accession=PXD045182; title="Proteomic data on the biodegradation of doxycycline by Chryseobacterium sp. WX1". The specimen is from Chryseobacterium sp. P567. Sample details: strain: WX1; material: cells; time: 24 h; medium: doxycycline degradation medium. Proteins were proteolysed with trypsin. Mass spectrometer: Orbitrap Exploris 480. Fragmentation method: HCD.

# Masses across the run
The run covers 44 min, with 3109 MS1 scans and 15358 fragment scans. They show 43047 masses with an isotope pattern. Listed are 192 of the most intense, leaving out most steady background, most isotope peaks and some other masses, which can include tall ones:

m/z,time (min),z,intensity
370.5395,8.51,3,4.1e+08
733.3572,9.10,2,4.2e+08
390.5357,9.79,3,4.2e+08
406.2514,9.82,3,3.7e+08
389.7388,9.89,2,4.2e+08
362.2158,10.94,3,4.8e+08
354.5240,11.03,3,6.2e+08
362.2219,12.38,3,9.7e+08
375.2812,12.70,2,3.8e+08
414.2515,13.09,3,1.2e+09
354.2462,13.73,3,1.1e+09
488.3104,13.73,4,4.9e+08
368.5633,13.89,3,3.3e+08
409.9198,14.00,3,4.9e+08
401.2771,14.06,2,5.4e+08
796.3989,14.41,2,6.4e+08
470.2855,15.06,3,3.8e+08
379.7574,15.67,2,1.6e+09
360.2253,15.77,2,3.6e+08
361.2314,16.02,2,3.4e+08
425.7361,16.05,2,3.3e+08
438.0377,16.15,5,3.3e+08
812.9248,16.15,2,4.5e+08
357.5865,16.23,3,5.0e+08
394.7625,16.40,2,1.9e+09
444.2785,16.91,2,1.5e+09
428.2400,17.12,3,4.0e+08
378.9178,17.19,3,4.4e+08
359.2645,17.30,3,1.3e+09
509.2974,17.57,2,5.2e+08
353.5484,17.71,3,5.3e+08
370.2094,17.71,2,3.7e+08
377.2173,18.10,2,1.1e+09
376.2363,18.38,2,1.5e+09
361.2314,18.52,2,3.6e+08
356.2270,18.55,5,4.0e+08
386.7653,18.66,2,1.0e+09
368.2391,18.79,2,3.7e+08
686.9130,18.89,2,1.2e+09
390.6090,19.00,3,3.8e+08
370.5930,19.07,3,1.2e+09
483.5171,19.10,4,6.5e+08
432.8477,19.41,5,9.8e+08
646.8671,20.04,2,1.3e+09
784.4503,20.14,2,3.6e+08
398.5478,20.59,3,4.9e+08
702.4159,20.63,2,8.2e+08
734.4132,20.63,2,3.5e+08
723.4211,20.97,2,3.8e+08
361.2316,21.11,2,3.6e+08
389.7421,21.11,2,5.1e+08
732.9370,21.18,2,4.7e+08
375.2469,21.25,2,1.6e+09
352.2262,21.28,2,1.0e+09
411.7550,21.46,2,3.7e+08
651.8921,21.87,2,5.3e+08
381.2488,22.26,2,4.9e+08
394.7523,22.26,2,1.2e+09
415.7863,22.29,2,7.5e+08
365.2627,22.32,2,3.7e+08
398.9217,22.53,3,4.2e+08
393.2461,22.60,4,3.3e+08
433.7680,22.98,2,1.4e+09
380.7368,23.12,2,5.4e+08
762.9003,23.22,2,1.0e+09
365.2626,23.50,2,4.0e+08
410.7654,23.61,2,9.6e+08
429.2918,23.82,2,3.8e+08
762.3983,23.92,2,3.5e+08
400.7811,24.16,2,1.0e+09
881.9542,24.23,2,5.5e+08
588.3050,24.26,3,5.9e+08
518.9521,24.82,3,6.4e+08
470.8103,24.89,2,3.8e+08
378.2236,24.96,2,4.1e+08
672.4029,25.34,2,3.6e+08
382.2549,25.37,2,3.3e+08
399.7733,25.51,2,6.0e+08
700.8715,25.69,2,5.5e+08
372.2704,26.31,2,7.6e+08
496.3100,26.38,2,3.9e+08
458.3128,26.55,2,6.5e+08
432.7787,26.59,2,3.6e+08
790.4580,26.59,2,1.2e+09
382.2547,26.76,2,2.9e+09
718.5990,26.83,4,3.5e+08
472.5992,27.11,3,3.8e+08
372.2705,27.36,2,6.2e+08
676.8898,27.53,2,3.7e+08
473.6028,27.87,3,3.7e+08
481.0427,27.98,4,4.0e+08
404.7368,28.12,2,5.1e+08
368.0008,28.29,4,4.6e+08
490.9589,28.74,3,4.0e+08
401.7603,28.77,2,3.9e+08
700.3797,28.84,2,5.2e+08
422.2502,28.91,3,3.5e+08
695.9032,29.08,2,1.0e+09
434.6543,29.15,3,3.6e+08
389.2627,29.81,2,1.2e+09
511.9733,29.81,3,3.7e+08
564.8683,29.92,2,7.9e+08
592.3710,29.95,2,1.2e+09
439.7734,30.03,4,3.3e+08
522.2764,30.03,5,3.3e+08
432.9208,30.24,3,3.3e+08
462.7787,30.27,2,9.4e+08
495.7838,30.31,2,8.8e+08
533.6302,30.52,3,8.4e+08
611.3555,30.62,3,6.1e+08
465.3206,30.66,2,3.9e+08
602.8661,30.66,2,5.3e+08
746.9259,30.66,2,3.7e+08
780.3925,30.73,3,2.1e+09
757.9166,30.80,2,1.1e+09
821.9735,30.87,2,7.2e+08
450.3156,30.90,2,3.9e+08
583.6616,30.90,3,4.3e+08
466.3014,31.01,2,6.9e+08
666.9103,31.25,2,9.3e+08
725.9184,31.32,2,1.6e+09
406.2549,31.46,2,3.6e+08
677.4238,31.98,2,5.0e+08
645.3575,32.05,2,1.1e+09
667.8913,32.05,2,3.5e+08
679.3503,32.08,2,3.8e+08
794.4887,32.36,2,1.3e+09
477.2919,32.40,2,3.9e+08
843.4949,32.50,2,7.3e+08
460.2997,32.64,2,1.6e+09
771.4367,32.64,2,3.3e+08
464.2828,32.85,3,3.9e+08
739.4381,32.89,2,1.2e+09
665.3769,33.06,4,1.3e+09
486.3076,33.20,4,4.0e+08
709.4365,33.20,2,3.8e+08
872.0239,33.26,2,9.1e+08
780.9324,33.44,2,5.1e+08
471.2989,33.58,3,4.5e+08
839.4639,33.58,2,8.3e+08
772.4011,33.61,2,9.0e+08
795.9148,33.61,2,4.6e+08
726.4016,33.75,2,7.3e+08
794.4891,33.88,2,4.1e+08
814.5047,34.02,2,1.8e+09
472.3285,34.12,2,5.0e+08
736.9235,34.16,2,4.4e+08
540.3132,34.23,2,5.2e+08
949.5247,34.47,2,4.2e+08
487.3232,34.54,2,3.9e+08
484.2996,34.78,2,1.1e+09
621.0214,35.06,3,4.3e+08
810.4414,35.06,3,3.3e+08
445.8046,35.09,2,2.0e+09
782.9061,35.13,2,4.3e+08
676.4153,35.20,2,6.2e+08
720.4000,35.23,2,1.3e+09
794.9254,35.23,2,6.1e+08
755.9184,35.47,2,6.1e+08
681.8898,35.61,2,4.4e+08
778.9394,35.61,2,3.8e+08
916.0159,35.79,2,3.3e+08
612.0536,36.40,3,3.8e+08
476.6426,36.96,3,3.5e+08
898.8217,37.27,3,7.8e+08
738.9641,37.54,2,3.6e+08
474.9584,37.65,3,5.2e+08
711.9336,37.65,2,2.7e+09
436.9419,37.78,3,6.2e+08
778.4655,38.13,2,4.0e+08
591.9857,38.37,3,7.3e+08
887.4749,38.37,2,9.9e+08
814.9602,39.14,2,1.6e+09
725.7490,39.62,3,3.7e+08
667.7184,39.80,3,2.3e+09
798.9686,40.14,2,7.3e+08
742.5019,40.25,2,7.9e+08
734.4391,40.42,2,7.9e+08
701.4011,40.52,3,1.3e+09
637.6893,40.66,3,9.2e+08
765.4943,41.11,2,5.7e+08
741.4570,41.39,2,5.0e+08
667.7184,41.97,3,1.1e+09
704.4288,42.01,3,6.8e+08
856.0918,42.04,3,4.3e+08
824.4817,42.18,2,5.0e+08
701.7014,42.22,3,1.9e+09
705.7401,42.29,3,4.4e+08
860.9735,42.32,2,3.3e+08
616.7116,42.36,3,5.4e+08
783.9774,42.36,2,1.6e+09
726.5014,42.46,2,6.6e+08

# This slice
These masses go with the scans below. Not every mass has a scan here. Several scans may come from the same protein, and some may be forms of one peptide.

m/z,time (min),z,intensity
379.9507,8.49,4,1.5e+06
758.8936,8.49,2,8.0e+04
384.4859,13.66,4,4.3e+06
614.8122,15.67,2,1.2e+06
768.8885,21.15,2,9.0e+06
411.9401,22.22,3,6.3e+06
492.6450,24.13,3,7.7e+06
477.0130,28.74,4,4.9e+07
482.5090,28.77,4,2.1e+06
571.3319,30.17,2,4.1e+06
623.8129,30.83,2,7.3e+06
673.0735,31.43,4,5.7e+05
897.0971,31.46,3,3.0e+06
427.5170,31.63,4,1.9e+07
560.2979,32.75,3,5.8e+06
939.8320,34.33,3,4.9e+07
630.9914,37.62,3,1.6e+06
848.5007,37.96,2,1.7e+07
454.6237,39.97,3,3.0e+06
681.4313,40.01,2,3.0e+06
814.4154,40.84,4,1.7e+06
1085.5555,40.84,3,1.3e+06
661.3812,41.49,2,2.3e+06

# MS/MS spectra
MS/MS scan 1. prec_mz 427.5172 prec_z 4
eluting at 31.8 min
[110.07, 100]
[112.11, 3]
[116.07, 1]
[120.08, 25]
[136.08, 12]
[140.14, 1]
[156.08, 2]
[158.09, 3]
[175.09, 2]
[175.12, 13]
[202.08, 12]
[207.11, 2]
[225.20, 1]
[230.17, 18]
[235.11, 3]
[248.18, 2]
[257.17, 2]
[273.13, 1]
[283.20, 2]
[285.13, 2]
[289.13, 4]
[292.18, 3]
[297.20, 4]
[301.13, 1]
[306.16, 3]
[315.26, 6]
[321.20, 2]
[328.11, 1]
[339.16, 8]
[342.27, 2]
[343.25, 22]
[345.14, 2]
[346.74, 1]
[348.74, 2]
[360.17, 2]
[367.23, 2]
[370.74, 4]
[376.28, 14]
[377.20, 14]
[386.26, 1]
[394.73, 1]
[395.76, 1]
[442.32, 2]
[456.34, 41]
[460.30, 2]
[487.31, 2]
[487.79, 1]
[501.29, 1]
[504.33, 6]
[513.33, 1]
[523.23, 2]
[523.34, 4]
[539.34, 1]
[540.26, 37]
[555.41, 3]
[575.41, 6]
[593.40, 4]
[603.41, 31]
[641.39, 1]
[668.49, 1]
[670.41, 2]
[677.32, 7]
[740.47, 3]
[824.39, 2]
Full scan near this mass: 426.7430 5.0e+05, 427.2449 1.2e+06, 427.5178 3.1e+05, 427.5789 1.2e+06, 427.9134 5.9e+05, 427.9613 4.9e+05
Hits:
- [+229.1629]-ILHVLNFHQK[+229.1629] | 0.99
From: Peptidoglycan synthetase (EG352_20395, A0AAD1DXH0, Chryseobacterium indologenes)
Ions assigned:
* 110.07 = immonium H
* 120.08 = immonium F
* 230.17 = cleaved tag
* 285.13 = internal FH
* 297.20 = b3++
* 315.26 = a1
* 321.20 = y3++
* 343.25 = b1
* 346.74 = b4++
* 376.28 = y1
* 394.73 = y4++
* 456.34 = b2
* 460.30 = b6++
* 487.31 = y2-NH3
* 504.33 = y2
* 593.40 = b3
* 641.39 = y3

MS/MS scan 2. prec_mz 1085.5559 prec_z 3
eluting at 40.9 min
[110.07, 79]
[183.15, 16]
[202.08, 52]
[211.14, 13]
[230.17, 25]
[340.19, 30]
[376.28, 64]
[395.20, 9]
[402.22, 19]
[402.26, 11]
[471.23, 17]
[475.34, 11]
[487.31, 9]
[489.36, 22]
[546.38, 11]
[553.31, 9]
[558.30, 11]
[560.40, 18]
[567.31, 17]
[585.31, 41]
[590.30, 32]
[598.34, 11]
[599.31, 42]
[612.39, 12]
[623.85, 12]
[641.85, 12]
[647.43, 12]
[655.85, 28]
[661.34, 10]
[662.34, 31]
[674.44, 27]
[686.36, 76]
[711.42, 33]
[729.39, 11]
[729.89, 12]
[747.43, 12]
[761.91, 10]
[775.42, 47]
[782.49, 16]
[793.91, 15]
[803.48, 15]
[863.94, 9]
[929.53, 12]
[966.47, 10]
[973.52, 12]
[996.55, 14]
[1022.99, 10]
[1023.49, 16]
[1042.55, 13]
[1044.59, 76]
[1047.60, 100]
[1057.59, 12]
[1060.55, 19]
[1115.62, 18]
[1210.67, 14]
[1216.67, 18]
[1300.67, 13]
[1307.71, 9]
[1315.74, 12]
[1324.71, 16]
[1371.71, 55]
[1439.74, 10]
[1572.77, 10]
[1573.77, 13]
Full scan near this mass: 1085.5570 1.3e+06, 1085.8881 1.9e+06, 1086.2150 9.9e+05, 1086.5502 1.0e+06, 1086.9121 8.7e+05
Hits:
- [+229.1629]-GDIM[+15.9949]IPTSHIFEGTADNYPFENALK[+229.1629] | 0.99
From: Uncharacterized protein (EU348_18085, A0A411DRI6, Chryseobacterium indologenes)
Ions assigned:
* 110.07 = immonium H
* 183.15 = internal IP-CO
* 211.14 = internal IP
* 230.17 = cleaved tag
* 376.28 = y1
* 402.22 = b2
* 487.31 = a3
* 489.36 = y2
* 560.40 = y3
* 590.30 = b9-H2O++
* 598.34 = b4-CH4SO
* 599.31 = b9++
* 655.85 = b10++
* 662.34 = b4
* 674.44 = y4
* 711.42 = b5-CH4SO
* 729.39 = b11++
* 729.89 = b11++ isotope
* 747.43 = a5
* 775.42 = b5
* 793.91 = b12++
* 803.48 = y5
* 863.94 = b14-H2O++
* 973.52 = b7
* 996.55 = b8-CH4SO
* 1022.99 = b17++
* 1023.49 = b17++ isotope
* 1042.55 = b8-H2O
* 1047.60 = y7
* 1060.55 = b8
* 1210.67 = y8
* 1324.71 = y9
* 1439.74 = y10

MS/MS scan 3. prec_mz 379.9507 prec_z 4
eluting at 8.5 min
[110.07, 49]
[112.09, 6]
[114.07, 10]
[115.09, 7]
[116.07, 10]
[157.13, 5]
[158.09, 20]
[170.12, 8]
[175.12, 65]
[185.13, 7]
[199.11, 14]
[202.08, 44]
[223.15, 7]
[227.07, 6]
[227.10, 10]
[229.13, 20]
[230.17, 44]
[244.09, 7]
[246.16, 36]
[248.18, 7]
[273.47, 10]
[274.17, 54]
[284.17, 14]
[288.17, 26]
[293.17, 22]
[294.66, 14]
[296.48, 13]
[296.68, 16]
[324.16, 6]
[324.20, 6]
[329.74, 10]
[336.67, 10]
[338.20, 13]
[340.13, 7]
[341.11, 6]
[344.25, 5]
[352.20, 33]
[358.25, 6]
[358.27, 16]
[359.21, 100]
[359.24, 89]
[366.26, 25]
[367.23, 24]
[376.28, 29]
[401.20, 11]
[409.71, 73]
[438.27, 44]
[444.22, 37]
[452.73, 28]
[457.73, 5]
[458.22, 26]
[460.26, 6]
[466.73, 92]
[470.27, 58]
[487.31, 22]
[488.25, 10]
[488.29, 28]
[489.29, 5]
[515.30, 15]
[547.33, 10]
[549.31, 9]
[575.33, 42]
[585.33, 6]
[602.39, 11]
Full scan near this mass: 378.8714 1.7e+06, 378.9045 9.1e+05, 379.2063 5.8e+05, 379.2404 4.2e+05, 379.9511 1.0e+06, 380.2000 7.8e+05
Hits:
- [+229.1629]-HAHQDNPELAR | 0.99
From: Peptidoglycan synthetase (EG352_20395, A0AAD1DXH0, Chryseobacterium indologenes)
Ions assigned:
* 110.07 = immonium H
* 112.09 = immonium R-NH3
* 157.13 = internal LA-CO
* 158.09 = y1-NH3
* 175.12 = y1
* 185.13 = internal LA
* 199.11 = internal PE-CO
* 227.10 = internal PE
* 229.13 = y2-NH3
* 230.17 = cleaved tag
* 244.09 = internal QD
* 246.16 = y2
* 273.47 = b5+++
* 284.17 = y5-H2O++
* 288.17 = b3++
* 293.17 = y5++
* 352.20 = b4++
* 359.24 = y3
* 367.23 = b1
* 401.20 = b5-NH3++
* 409.71 = b5++
* 438.27 = b2
* 457.73 = b6-H2O++
* 458.22 = b6-NH3++
* 466.73 = b6++
* 470.27 = y4-H2O
* 547.33 = a3
* 575.33 = b3
* 585.33 = y5

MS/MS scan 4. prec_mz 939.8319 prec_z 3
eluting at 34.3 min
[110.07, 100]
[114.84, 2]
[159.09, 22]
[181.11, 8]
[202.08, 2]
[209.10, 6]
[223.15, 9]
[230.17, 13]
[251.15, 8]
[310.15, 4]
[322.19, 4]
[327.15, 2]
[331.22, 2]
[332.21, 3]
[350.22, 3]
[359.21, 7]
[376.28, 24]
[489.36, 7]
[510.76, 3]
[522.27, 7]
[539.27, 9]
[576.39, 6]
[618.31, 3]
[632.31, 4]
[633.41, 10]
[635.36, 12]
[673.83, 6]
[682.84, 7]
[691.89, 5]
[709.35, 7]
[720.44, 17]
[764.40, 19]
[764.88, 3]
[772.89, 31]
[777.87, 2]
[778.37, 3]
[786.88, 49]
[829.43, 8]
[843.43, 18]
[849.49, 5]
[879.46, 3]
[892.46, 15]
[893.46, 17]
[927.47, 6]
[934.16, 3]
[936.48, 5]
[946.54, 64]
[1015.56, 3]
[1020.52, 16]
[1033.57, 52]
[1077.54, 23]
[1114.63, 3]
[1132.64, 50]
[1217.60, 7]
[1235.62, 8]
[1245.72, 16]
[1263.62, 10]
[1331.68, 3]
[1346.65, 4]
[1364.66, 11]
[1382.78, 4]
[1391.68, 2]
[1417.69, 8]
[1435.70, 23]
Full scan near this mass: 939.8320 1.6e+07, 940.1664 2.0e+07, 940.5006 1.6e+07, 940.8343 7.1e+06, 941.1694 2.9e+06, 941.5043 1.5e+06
Hits: unassigned

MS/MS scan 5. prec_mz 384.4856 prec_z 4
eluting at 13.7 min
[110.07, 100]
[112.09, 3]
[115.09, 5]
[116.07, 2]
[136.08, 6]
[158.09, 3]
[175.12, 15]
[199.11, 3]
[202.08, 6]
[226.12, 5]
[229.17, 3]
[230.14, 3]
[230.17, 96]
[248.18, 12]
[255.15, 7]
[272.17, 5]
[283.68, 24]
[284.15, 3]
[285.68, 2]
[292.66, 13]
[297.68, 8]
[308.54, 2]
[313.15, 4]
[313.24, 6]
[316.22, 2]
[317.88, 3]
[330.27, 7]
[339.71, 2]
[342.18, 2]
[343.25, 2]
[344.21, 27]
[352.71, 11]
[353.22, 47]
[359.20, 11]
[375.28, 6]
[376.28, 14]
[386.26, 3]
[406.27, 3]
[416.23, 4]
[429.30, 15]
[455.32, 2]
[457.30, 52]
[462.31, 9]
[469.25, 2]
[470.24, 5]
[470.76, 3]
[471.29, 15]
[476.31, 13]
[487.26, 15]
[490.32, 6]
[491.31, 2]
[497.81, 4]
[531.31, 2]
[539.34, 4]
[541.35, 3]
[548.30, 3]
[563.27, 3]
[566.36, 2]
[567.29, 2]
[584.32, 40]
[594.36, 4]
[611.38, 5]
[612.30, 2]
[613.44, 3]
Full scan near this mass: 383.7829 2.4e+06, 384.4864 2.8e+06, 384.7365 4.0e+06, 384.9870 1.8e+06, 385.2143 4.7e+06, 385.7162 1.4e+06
Hits:
- [+229.1629]-NLHK[+229.1629]PQSPR | 0.99
From: M1 family peptidase (EU348_19955, A0A411DSI4, Chryseobacterium indologenes)
Ions assigned:
* 110.07 = immonium H
* 112.09 = immonium R-NH3
* 158.09 = y1-NH3
* 175.12 = y1
* 226.12 = internal PQ
* 230.17 = cleaved tag
* 255.15 = y2-NH3
* 272.17 = y2
* 284.15 = y5-NH3++
* 292.66 = y5++
* 297.68 = b3++
* 313.15 = internal PQS
* 316.22 = a1
* 317.88 = b4+++
* 342.18 = y3-NH3
* 344.21 = b1
* 359.20 = y3
* 429.30 = a2
* 455.32 = internal K[+229.1629]P
* 457.30 = b2
* 469.25 = y4-H2O
* 470.24 = y4-NH3
* 471.29 = y6++
* 476.31 = b4++
* 487.26 = y4
* 566.36 = a3
* 567.29 = y5-NH3
* 584.32 = y5
* 594.36 = b3

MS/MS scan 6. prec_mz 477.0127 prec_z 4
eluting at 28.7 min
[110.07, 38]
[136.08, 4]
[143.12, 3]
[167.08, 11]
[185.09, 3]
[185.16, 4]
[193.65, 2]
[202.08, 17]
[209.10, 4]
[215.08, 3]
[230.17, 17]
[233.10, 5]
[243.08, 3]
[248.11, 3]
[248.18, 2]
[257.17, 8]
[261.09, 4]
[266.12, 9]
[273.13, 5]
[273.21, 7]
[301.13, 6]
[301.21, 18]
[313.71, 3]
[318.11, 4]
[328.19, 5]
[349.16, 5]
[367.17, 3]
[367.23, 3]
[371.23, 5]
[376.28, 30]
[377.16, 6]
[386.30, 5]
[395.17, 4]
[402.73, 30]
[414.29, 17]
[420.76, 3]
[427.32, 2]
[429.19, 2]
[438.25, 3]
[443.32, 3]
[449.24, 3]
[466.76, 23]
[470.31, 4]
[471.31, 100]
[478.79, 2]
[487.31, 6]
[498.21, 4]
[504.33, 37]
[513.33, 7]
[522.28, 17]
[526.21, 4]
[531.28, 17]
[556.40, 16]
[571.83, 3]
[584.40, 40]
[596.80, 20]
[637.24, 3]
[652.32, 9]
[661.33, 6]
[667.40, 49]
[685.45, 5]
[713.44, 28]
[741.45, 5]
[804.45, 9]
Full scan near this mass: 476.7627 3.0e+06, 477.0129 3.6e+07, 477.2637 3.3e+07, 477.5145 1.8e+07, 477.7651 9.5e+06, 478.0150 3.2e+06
Hits:
- [+229.1629]-AIGLEMEGAHYQK[+229.1629] | 0.99
From: Uncharacterized protein (EU348_18085, A0A411DRI6, Chryseobacterium indologenes)
Ions assigned:
* 110.07 = immonium H
* 136.08 = immonium Y
* 209.10 = internal AH
* 230.17 = cleaved tag
* 233.10 = internal EM-CO
* 243.08 = internal EM-H2O
* 261.09 = internal EM
* 266.12 = internal GAH
* 273.13 = internal HY-CO
* 273.21 = a1
* 301.13 = internal HY
* 301.21 = b1
* 318.11 = internal MEG
* 376.28 = y1
* 386.30 = a2
* 395.17 = internal EGAH
* 402.73 = y4++
* 414.29 = b2
* 429.19 = internal HYQ
* 438.25 = y5++
* 443.32 = a3
* 466.76 = y6++
* 471.31 = b3
* 487.31 = y2-NH3
* 504.33 = y2
* 522.28 = y7-H2O++
* 531.28 = y7++
* 556.40 = a4
* 584.40 = b4
* 596.80 = y8++
* 652.32 = y9-H2O++
* 661.33 = y9++
* 667.40 = y3
* 685.45 = a5
* 713.44 = b5
* 804.45 = y4

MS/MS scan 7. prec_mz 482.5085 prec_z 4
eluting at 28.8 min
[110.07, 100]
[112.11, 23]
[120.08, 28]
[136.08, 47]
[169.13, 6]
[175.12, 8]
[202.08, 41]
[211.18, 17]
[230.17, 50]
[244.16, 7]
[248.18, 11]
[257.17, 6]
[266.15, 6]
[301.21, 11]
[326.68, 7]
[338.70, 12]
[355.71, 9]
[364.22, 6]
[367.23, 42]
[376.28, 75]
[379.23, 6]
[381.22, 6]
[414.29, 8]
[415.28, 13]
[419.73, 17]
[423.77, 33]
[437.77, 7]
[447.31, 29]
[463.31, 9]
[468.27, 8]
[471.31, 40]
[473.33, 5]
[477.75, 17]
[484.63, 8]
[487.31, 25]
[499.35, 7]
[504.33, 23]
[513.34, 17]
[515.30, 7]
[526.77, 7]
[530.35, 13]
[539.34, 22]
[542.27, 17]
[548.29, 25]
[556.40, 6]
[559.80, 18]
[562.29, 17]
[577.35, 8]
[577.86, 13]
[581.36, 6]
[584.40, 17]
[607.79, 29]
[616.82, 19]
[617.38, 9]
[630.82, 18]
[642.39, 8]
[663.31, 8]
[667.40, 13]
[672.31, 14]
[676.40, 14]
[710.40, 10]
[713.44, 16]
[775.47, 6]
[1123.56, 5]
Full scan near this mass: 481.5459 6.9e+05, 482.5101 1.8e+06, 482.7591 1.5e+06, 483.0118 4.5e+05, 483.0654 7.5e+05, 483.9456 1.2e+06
Against scan 6, this peptide measures about 21.98 Da heavier. The peaks in common include scan 6's b1, b2, b3, b4, b5, y1, y2 and y3. Moved by the same mass, divided by the ion's charge: scan 6's y7++ to 542.27, y8++ to 607.79, y9++ to 672.31.
Hits:
- [+229.1629]-AIGLEMEGAHYQK[+229.1629] and a sodium ion in place of a proton (+21.982 Da), position not fixed by the fragments | 0.90
From: Uncharacterized protein (EU348_18085, A0A411DRI6, Chryseobacterium indologenes)
Ions assigned:
* 110.07 = immonium H
* 136.08 = immonium Y
* 230.17 = cleaved tag
* 244.16 = y2-NH3++
* 301.21 = b1
* 376.28 = y1
* 414.29 = b2
* 471.31 = b3
* 487.31 = y2-NH3
* 504.33 = y2
* 542.27 = y7++
* 556.40 = a4
* 584.40 = b4
* 607.79 = y8++
* 630.82 = b10++
* 663.31 = y9-H2O++
* 667.40 = y3
* 672.31 = y9++
* 713.44 = b5
* 1123.56 = b9

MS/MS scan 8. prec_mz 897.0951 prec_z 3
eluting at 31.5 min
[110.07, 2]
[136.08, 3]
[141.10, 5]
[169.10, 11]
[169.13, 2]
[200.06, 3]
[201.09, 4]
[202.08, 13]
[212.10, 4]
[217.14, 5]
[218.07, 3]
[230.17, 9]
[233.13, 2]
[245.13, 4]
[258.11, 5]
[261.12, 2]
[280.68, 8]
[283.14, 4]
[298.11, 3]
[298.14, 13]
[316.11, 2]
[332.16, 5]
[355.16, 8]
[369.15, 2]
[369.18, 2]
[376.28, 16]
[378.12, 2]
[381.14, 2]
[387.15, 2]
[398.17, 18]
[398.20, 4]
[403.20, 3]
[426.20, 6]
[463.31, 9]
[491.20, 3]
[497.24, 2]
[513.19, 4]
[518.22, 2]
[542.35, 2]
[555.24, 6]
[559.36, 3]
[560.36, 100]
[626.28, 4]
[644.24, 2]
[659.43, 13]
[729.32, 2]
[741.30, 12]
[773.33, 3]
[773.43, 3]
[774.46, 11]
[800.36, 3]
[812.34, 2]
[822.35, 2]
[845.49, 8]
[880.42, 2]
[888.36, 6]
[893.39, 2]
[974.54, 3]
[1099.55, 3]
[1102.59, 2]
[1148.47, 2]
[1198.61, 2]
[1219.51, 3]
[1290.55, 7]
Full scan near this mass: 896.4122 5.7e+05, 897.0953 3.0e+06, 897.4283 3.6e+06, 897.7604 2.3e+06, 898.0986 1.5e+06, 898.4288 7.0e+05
Hits:
- LMMDPNADPYAAPAEGAEADVPSK[+229.1629] | 0.99
From: (Fe-S)-binding protein (EU348_13325, A0A411DP28, Chryseobacterium indologenes)
Ions assigned:
* 136.08 = immonium Y
* 141.10 = internal AP-CO
* 169.10 = internal AP
* 201.09 = internal AE
* 212.10 = internal PN
* 217.14 = a2
* 230.17 = cleaved tag
* 233.13 = internal PY-CO
* 245.13 = b2
* 258.11 = internal AEG
* 261.12 = internal PY
* 280.68 = y3++
* 283.14 = internal PNA
* 298.11 = internal EAD-H2O
* 298.14 = internal PAE
* 316.11 = internal EAD
* 332.16 = internal PYA
* 355.16 = internal PAEG
* 369.18 = internal APAE
* 376.28 = y1
* 378.12 = internal MMD
* 387.15 = internal EGAE
* 398.17 = internal DPNA
* 403.20 = internal PYAA
* 426.20 = internal PAEGA
* 463.31 = y2
* 491.20 = b4
* 542.35 = y3-H2O
* 555.24 = internal PAEGAE
* 560.36 = y3
* 659.43 = y4
* 773.33 = b7
* 774.46 = y5
* 845.49 = y6
* 888.36 = b8
* 974.54 = y7
* 1102.59 = y9
* 1148.47 = b10
* 1219.51 = b11
* 1290.55 = b12

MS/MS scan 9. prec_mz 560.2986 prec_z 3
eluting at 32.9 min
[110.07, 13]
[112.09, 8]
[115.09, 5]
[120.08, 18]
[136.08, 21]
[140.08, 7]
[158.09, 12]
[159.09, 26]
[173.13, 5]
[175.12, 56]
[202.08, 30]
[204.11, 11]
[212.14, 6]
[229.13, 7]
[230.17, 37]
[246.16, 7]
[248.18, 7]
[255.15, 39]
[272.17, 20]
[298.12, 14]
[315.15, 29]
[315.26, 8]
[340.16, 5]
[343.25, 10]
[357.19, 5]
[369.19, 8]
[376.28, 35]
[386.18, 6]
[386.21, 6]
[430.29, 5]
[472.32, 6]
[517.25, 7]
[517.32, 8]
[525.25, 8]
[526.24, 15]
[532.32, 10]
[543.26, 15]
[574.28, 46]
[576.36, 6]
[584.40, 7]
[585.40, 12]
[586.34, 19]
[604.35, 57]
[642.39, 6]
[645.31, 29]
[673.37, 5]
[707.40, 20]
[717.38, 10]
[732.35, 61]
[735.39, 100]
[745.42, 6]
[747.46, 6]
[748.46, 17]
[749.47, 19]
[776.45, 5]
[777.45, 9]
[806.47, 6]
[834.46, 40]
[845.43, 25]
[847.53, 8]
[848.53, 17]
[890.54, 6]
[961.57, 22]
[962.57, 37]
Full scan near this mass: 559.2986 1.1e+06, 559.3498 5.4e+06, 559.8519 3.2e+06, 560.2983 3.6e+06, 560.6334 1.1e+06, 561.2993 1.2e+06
Hits:
- [+229.1629]-LSSSMVLSAGMNPR | 0.99
From: Uncharacterized protein (EU348_07730, A0A411DTZ7, Chryseobacterium indologenes)
Ions assigned:
* 112.09 = immonium R-NH3
* 158.09 = y1-NH3
* 175.12 = y1
* 230.17 = cleaved tag
* 255.15 = y2-NH3
* 272.17 = y2
* 315.26 = a1
* 343.25 = b1
* 369.19 = y3-NH3
* 386.21 = y3
* 430.29 = b2
* 517.25 = y4
* 517.32 = b3
* 574.28 = y5
* 576.36 = a4
* 586.34 = b4-H2O
* 604.35 = b4
* 645.31 = y6
* 707.40 = a5
* 717.38 = b5-H2O
* 732.35 = y7
* 735.39 = b5
* 806.47 = a6
* 834.46 = b6
* 845.43 = y8

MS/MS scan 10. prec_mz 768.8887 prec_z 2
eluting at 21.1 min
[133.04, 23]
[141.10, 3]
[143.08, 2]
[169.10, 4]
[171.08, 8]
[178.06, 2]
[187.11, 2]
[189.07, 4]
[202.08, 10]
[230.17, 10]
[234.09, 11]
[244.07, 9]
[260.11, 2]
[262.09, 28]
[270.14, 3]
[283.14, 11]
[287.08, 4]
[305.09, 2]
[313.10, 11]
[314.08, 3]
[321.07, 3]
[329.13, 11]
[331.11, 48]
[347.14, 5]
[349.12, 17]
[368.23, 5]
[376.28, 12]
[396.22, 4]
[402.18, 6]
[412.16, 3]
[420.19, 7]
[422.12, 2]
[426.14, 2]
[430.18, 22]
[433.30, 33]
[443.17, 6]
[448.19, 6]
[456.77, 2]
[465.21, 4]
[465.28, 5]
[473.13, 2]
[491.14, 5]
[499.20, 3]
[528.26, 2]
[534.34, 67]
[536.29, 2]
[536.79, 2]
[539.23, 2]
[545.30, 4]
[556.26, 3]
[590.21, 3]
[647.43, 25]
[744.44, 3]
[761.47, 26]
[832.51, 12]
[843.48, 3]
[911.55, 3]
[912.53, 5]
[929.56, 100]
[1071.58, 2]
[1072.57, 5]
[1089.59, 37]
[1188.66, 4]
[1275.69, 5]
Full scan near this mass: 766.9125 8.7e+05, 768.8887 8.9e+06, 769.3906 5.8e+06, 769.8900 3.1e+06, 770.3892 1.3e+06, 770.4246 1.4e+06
Hits:
- C[+57.0215]TSVC[+57.0215]PANITGK[+229.1629] | 0.99
From: (Fe-S)-binding protein (EU348_13325, A0A411DP28, Chryseobacterium indologenes)
Ions assigned:
* 133.04 = a1
* 141.10 = internal PA-CO
* 169.10 = internal PA
* 187.11 = internal SV
* 230.17 = cleaved tag
* 234.09 = a2
* 244.07 = b2-H2O
* 260.11 = internal VC[+57.0215]
* 262.09 = b2
* 283.14 = internal PAN
* 329.13 = internal C[+57.0215]PA
* 331.11 = b3-H2O
* 347.14 = internal SVC[+57.0215]
* 349.12 = b3
* 376.28 = y1
* 396.22 = internal PANI
* 420.19 = a4
* 430.18 = b4-H2O
* 433.30 = y2
* 443.17 = internal C[+57.0215]PAN
* 448.19 = b4
* 456.77 = y7-NH3++
* 465.28 = y7++
* 534.34 = y3
* 536.29 = y8-H2O++
* 536.79 = y8-NH3++
* 545.30 = y8++
* 590.21 = b5-H2O
* 647.43 = y4
* 744.44 = y5-NH3
* 761.47 = y5
* 832.51 = y6
* 911.55 = y7-H2O
* 912.53 = y7-NH3
* 929.56 = y7
* 1071.58 = y8-H2O
* 1072.57 = y8-NH3
* 1089.59 = y8
* 1188.66 = y9
* 1275.69 = y10

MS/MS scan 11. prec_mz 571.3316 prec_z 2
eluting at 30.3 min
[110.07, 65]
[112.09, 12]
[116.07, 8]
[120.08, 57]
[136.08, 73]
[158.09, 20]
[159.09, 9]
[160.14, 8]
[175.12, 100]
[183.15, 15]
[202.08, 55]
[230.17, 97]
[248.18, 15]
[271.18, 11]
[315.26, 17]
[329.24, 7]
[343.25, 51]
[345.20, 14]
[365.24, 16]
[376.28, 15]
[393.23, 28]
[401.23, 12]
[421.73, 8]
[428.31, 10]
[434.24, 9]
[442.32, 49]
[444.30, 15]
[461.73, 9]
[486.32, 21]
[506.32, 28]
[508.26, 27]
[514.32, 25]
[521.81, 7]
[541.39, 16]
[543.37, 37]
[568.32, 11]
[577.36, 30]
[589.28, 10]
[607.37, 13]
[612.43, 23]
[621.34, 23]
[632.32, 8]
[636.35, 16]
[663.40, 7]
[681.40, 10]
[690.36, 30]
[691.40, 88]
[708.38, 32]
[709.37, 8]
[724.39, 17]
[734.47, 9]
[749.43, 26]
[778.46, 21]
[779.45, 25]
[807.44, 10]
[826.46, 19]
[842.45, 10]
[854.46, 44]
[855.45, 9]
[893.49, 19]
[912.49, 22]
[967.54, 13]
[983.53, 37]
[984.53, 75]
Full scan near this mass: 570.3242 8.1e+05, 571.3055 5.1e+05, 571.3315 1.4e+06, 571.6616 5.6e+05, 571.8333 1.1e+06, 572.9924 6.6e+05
Hits:
- [+229.1629]-YIANYLR | 0.85
From: Crp/Fnr family transcriptional regulator (EU348_07135, A0A411DKV0, Chryseobacterium indologenes)
Ions assigned:
* 112.09 = immonium R-NH3
* 136.08 = immonium Y
* 158.09 = y1-NH3
* 175.12 = y1
* 230.17 = cleaved tag
* 271.18 = y2-NH3
* 365.24 = a1
* 393.23 = b1
* 434.24 = y3-NH3
* 506.32 = b2
* 577.36 = b3
* 636.35 = y5
* 663.40 = a4
* 691.40 = b4
* 749.43 = y6
* 826.46 = a5
* 854.46 = b5
* 967.54 = b6

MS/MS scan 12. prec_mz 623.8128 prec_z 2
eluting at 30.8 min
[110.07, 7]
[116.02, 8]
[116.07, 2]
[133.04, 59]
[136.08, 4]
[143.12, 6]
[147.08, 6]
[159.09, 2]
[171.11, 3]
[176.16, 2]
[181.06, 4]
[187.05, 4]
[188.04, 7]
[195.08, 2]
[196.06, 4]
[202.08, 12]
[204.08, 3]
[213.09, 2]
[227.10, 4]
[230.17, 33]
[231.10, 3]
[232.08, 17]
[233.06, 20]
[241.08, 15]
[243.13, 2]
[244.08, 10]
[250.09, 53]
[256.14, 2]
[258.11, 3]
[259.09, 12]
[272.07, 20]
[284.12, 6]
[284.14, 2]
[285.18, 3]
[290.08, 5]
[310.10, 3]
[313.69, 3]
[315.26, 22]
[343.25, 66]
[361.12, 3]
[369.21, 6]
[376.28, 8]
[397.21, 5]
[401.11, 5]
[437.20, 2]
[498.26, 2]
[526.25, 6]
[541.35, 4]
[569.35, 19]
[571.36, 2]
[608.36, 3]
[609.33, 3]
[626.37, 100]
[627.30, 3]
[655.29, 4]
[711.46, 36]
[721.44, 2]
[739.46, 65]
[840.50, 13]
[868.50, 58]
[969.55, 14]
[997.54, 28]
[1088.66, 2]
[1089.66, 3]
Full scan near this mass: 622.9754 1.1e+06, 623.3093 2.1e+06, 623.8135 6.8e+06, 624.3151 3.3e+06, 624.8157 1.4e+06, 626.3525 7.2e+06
Hits:
- [+229.1629]-LPEGIEEC[+57.0215]A | 0.99
From: Uncharacterized protein (EU348_18085, A0A411DRI6, Chryseobacterium indologenes)
Ions assigned:
* 133.04 = immonium C(cam)
* 143.12 = internal GI-CO
* 171.11 = internal GI
* 227.10 = internal PE
* 230.17 = cleaved tag
* 231.10 = internal EE-CO
* 232.08 = y2-H2O
* 241.08 = internal EE-H2O
* 243.13 = internal IE
* 250.09 = y2
* 259.09 = internal EE
* 272.07 = internal EC[+57.0215]-H2O
* 284.12 = internal PEG
* 290.08 = internal EC[+57.0215]
* 315.26 = a1
* 343.25 = b1
* 361.12 = y3-H2O
* 397.21 = internal PEGI
* 526.25 = internal PEGIE
* 541.35 = a3
* 569.35 = b3
* 608.36 = b4-H2O
* 626.37 = b4
* 655.29 = internal PEGIEE
* 711.46 = a5
* 721.44 = b5-H2O
* 739.46 = b5
* 840.50 = a6
* 868.50 = b6
* 969.55 = a7
* 997.54 = b7

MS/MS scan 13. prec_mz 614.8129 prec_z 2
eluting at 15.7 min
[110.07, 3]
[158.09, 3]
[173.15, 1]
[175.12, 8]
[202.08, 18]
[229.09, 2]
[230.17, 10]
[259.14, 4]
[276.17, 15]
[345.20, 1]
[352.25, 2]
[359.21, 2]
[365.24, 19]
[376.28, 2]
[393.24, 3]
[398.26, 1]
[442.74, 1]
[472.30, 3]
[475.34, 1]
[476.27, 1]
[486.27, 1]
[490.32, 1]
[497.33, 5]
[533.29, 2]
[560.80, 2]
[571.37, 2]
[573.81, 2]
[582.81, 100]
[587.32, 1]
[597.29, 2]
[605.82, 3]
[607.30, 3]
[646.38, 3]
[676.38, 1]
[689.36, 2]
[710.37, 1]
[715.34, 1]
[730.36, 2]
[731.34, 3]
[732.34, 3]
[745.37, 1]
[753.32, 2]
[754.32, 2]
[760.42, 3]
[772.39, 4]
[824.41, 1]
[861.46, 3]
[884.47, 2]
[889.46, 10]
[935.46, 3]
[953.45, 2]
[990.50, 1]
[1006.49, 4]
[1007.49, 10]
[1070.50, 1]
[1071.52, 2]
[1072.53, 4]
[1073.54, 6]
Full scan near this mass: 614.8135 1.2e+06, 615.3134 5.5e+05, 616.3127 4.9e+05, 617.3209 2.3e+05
Hits:
- [+229.1629]-YM[+15.9949]GINETR | 0.99
From: M1 family peptidase (EU348_19955, A0A411DSI4, Chryseobacterium indologenes)
Ions assigned:
* 158.09 = y1-NH3
* 175.12 = y1
* 230.17 = cleaved tag
* 259.14 = y2-NH3
* 276.17 = y2
* 365.24 = a1
* 393.24 = b1
* 476.27 = b2-CH4SO
* 533.29 = b3-CH4SO
* 582.81 = p-CH4SO++
* 597.29 = b3
* 646.38 = b4-CH4SO
* 689.36 = y6
* 710.37 = b4
* 760.42 = b5-CH4SO
* 772.39 = y7-CH4SO
* 824.41 = b5
* 889.46 = b6-CH4SO
* 935.46 = b6-H2O
* 953.45 = b6

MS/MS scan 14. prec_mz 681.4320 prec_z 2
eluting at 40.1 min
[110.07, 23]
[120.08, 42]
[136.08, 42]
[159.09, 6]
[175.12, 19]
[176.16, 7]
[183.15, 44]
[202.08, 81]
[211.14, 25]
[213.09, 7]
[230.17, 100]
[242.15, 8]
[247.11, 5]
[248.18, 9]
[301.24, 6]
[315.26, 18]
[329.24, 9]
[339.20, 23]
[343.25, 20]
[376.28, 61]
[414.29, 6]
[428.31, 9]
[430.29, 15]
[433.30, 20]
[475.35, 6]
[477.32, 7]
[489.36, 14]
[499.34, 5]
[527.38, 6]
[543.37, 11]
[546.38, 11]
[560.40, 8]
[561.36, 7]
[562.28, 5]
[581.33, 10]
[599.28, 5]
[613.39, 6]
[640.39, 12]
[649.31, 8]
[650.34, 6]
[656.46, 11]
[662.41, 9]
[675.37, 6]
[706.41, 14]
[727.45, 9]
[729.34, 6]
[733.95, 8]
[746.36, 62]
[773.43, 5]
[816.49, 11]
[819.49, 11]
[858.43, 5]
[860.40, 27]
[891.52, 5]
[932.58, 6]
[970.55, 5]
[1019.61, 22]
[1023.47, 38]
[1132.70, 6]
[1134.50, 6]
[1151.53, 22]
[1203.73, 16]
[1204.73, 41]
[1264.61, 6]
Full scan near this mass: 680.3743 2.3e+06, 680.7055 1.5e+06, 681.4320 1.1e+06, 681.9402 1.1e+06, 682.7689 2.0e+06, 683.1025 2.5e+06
Hits:
- [+229.1629]-ISLLC[+57.0215]IGK[+229.1629] | 0.98
From: Ribosomal RNA large subunit methyltransferase H (rlmH, A0A1Z3VYM8, Chryseobacterium indologenes)
Ions assigned:
* 230.17 = cleaved tag
* 315.26 = a1
* 343.25 = b1
* 376.28 = y1
* 430.29 = b2
* 433.30 = y2
* 543.37 = b3
* 546.38 = y3
* 706.41 = y4
* 816.49 = b5
* 819.49 = y5
* 932.58 = y6
* 1019.61 = y7

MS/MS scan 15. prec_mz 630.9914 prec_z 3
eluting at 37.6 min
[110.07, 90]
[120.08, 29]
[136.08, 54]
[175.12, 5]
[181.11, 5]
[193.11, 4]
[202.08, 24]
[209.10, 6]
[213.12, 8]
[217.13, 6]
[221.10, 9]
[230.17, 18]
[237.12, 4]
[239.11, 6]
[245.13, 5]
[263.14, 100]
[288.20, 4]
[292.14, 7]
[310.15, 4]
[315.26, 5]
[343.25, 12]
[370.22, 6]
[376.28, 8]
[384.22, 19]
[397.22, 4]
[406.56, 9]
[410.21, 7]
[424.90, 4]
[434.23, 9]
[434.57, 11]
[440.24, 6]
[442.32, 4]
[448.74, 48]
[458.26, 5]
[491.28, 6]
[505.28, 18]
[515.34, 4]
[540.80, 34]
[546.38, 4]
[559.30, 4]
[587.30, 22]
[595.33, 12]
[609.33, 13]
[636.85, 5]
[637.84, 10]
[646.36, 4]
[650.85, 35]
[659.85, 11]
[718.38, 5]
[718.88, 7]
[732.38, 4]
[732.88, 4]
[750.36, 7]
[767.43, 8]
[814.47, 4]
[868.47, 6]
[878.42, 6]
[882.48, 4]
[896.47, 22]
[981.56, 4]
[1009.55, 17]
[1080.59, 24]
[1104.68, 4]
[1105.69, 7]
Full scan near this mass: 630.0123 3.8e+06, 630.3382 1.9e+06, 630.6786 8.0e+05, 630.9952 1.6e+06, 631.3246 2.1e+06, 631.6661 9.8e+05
Hits:
- [+229.1629]-LTADHEIAHTYFPF | 0.99
From: M1 family peptidase (EU348_19955, A0A411DSI4, Chryseobacterium indologenes)
Ions assigned:
* 110.07 = immonium H
* 120.08 = immonium F
* 136.08 = immonium Y
* 181.11 = internal AH-CO
* 209.10 = internal AH
* 221.10 = internal HT-H2O
* 230.17 = cleaved tag
* 239.11 = internal HT
* 245.13 = y2-H2O
* 263.14 = y2
* 292.14 = internal AHT-H2O
* 310.15 = internal AHT
* 315.26 = a1
* 343.25 = b1
* 384.22 = b5++
* 410.21 = y3
* 448.74 = b6++
* 505.28 = b7++
* 515.34 = b3
* 540.80 = b8++
* 609.33 = b9++
* 650.85 = b10-H2O++
* 659.85 = b10++
* 732.38 = b11-H2O++
* 732.88 = b11-H2O++ isotope
* 767.43 = b5
* 868.47 = a6
* 896.47 = b6
* 981.56 = a7
* 1009.55 = b7
* 1080.59 = b8

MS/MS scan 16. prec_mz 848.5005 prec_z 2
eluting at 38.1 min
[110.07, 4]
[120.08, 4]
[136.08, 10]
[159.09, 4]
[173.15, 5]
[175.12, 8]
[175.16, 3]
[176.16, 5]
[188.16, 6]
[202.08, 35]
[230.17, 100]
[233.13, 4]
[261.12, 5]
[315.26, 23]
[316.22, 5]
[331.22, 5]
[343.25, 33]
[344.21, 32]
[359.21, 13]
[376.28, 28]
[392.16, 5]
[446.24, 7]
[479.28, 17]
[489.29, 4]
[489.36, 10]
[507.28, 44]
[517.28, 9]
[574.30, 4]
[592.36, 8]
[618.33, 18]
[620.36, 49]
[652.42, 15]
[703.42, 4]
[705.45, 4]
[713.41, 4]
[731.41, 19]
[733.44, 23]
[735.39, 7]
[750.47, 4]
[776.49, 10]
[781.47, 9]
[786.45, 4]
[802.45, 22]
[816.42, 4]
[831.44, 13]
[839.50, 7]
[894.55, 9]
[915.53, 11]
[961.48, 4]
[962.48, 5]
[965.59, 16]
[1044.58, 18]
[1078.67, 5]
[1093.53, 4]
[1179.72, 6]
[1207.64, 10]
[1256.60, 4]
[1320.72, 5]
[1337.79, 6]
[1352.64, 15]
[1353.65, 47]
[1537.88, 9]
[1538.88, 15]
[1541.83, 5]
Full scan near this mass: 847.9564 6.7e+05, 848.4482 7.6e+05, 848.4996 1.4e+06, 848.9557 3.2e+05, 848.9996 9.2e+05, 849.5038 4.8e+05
Hits:
- [+229.1629]-ESATIALEYIK[+229.1629] | 0.99
From: Lon protease (lon, A0A411DP11, Chryseobacterium indologenes)
Ions assigned:
* 136.08 = immonium Y
* 230.17 = cleaved tag
* 331.22 = a1
* 359.21 = b1
* 376.28 = y1
* 446.24 = b2
* 489.29 = a3
* 489.36 = y2
* 517.28 = b3
* 618.33 = b4
* 652.42 = y3
* 703.42 = a5
* 713.41 = b5-H2O
* 731.41 = b5
* 781.47 = y4
* 802.45 = b6
* 839.50 = p-H2O++
* 894.55 = y5
* 915.53 = b7
* 965.59 = y6
* 1044.58 = b8
* 1078.67 = y7
* 1179.72 = y8
* 1207.64 = b9
* 1320.72 = b10
* 1337.79 = y10

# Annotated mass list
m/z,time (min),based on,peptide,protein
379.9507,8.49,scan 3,[+229.1629]-HAHQDNPELAR,Peptidoglycan synthetase (A0AAD1DXH0)
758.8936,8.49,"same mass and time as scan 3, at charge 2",[+229.1629]-HAHQDNPELAR,Peptidoglycan synthetase (A0AAD1DXH0)
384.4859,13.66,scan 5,[+229.1629]-NLHK[+229.1629]PQSPR,M1 family peptidase (A0A411DSI4)
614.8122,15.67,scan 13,[+229.1629]-YM[+15.9949]GINETR,M1 family peptidase (A0A411DSI4)
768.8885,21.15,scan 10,C[+57.0215]TSVC[+57.0215]PANITGK[+229.1629],(Fe-S)-binding protein (A0A411DP28)
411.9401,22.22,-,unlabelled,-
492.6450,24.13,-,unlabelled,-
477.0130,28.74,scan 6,[+229.1629]-AIGLEMEGAHYQK[+229.1629],Uncharacterized protein (A0A411DRI6)
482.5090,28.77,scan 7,[+229.1629]-AIGLEMEGAHYQK[+229.1629] with a sodium ion in place of a proton (+21.982 Da); the site is not settled,Uncharacterized protein (A0A411DRI6)
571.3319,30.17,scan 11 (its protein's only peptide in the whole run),[+229.1629]-YIANYLR,Crp/Fnr family transcriptional regulator (A0A411DKV0) (rests on one peptide)
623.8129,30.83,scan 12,[+229.1629]-LPEGIEEC[+57.0215]A,Uncharacterized protein (A0A411DRI6)
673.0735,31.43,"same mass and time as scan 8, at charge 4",LMMDPNADPYAAPAEGAEADVPSK[+229.1629],(Fe-S)-binding protein (A0A411DP28)
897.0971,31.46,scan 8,LMMDPNADPYAAPAEGAEADVPSK[+229.1629],(Fe-S)-binding protein (A0A411DP28)
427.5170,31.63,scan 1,[+229.1629]-ILHVLNFHQK[+229.1629],Peptidoglycan synthetase (A0AAD1DXH0)
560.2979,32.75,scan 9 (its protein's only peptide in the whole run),[+229.1629]-LSSSMVLSAGMNPR,Uncharacterized protein (A0A411DTZ7) (rests on one peptide)
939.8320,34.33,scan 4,unlabelled,-
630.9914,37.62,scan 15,[+229.1629]-LTADHEIAHTYFPF,M1 family peptidase (A0A411DSI4)
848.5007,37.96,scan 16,[+229.1629]-ESATIALEYIK[+229.1629],lon
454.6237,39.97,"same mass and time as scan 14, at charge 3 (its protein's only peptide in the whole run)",[+229.1629]-ISLLC[+57.0215]IGK[+229.1629],rlmH (rests on one peptide)
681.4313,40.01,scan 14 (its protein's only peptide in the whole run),[+229.1629]-ISLLC[+57.0215]IGK[+229.1629],rlmH (rests on one peptide)
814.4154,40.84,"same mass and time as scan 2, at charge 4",[+229.1629]-GDIM[+15.9949]IPTSHIFEGTADNYPFENALK[+229.1629],Uncharacterized protein (A0A411DRI6)
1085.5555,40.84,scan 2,[+229.1629]-GDIM[+15.9949]IPTSHIFEGTADNYPFENALK[+229.1629],Uncharacterized protein (A0A411DRI6)
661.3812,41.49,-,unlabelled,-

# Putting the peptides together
- Scans 1 and 3: 2 peptides of Peptidoglycan synthetase (EG352_20395, A0AAD1DXH0, Chryseobacterium indologenes). These scans cover residues 71-81 and 121-130 of its 445 residues.
- Scans 2, 6, 7 and 12: 3 peptides of Uncharacterized protein (EU348_18085, A0A411DRI6, Chryseobacterium indologenes). These scans cover residues 72-80, 416-440 and 480-492 of its 563 residues.
- Scans 5, 13 and 15: 3 peptides of M1 family peptidase (EU348_19955, A0A411DSI4, Chryseobacterium indologenes). These scans cover residues 93-101 and 379-400 of its 621 residues.
- Scans 8 and 10: 2 peptides of (Fe-S)-binding protein (EU348_13325, A0A411DP28, Chryseobacterium indologenes). These scans cover residues 271-294 and 320-331 of its 445 residues.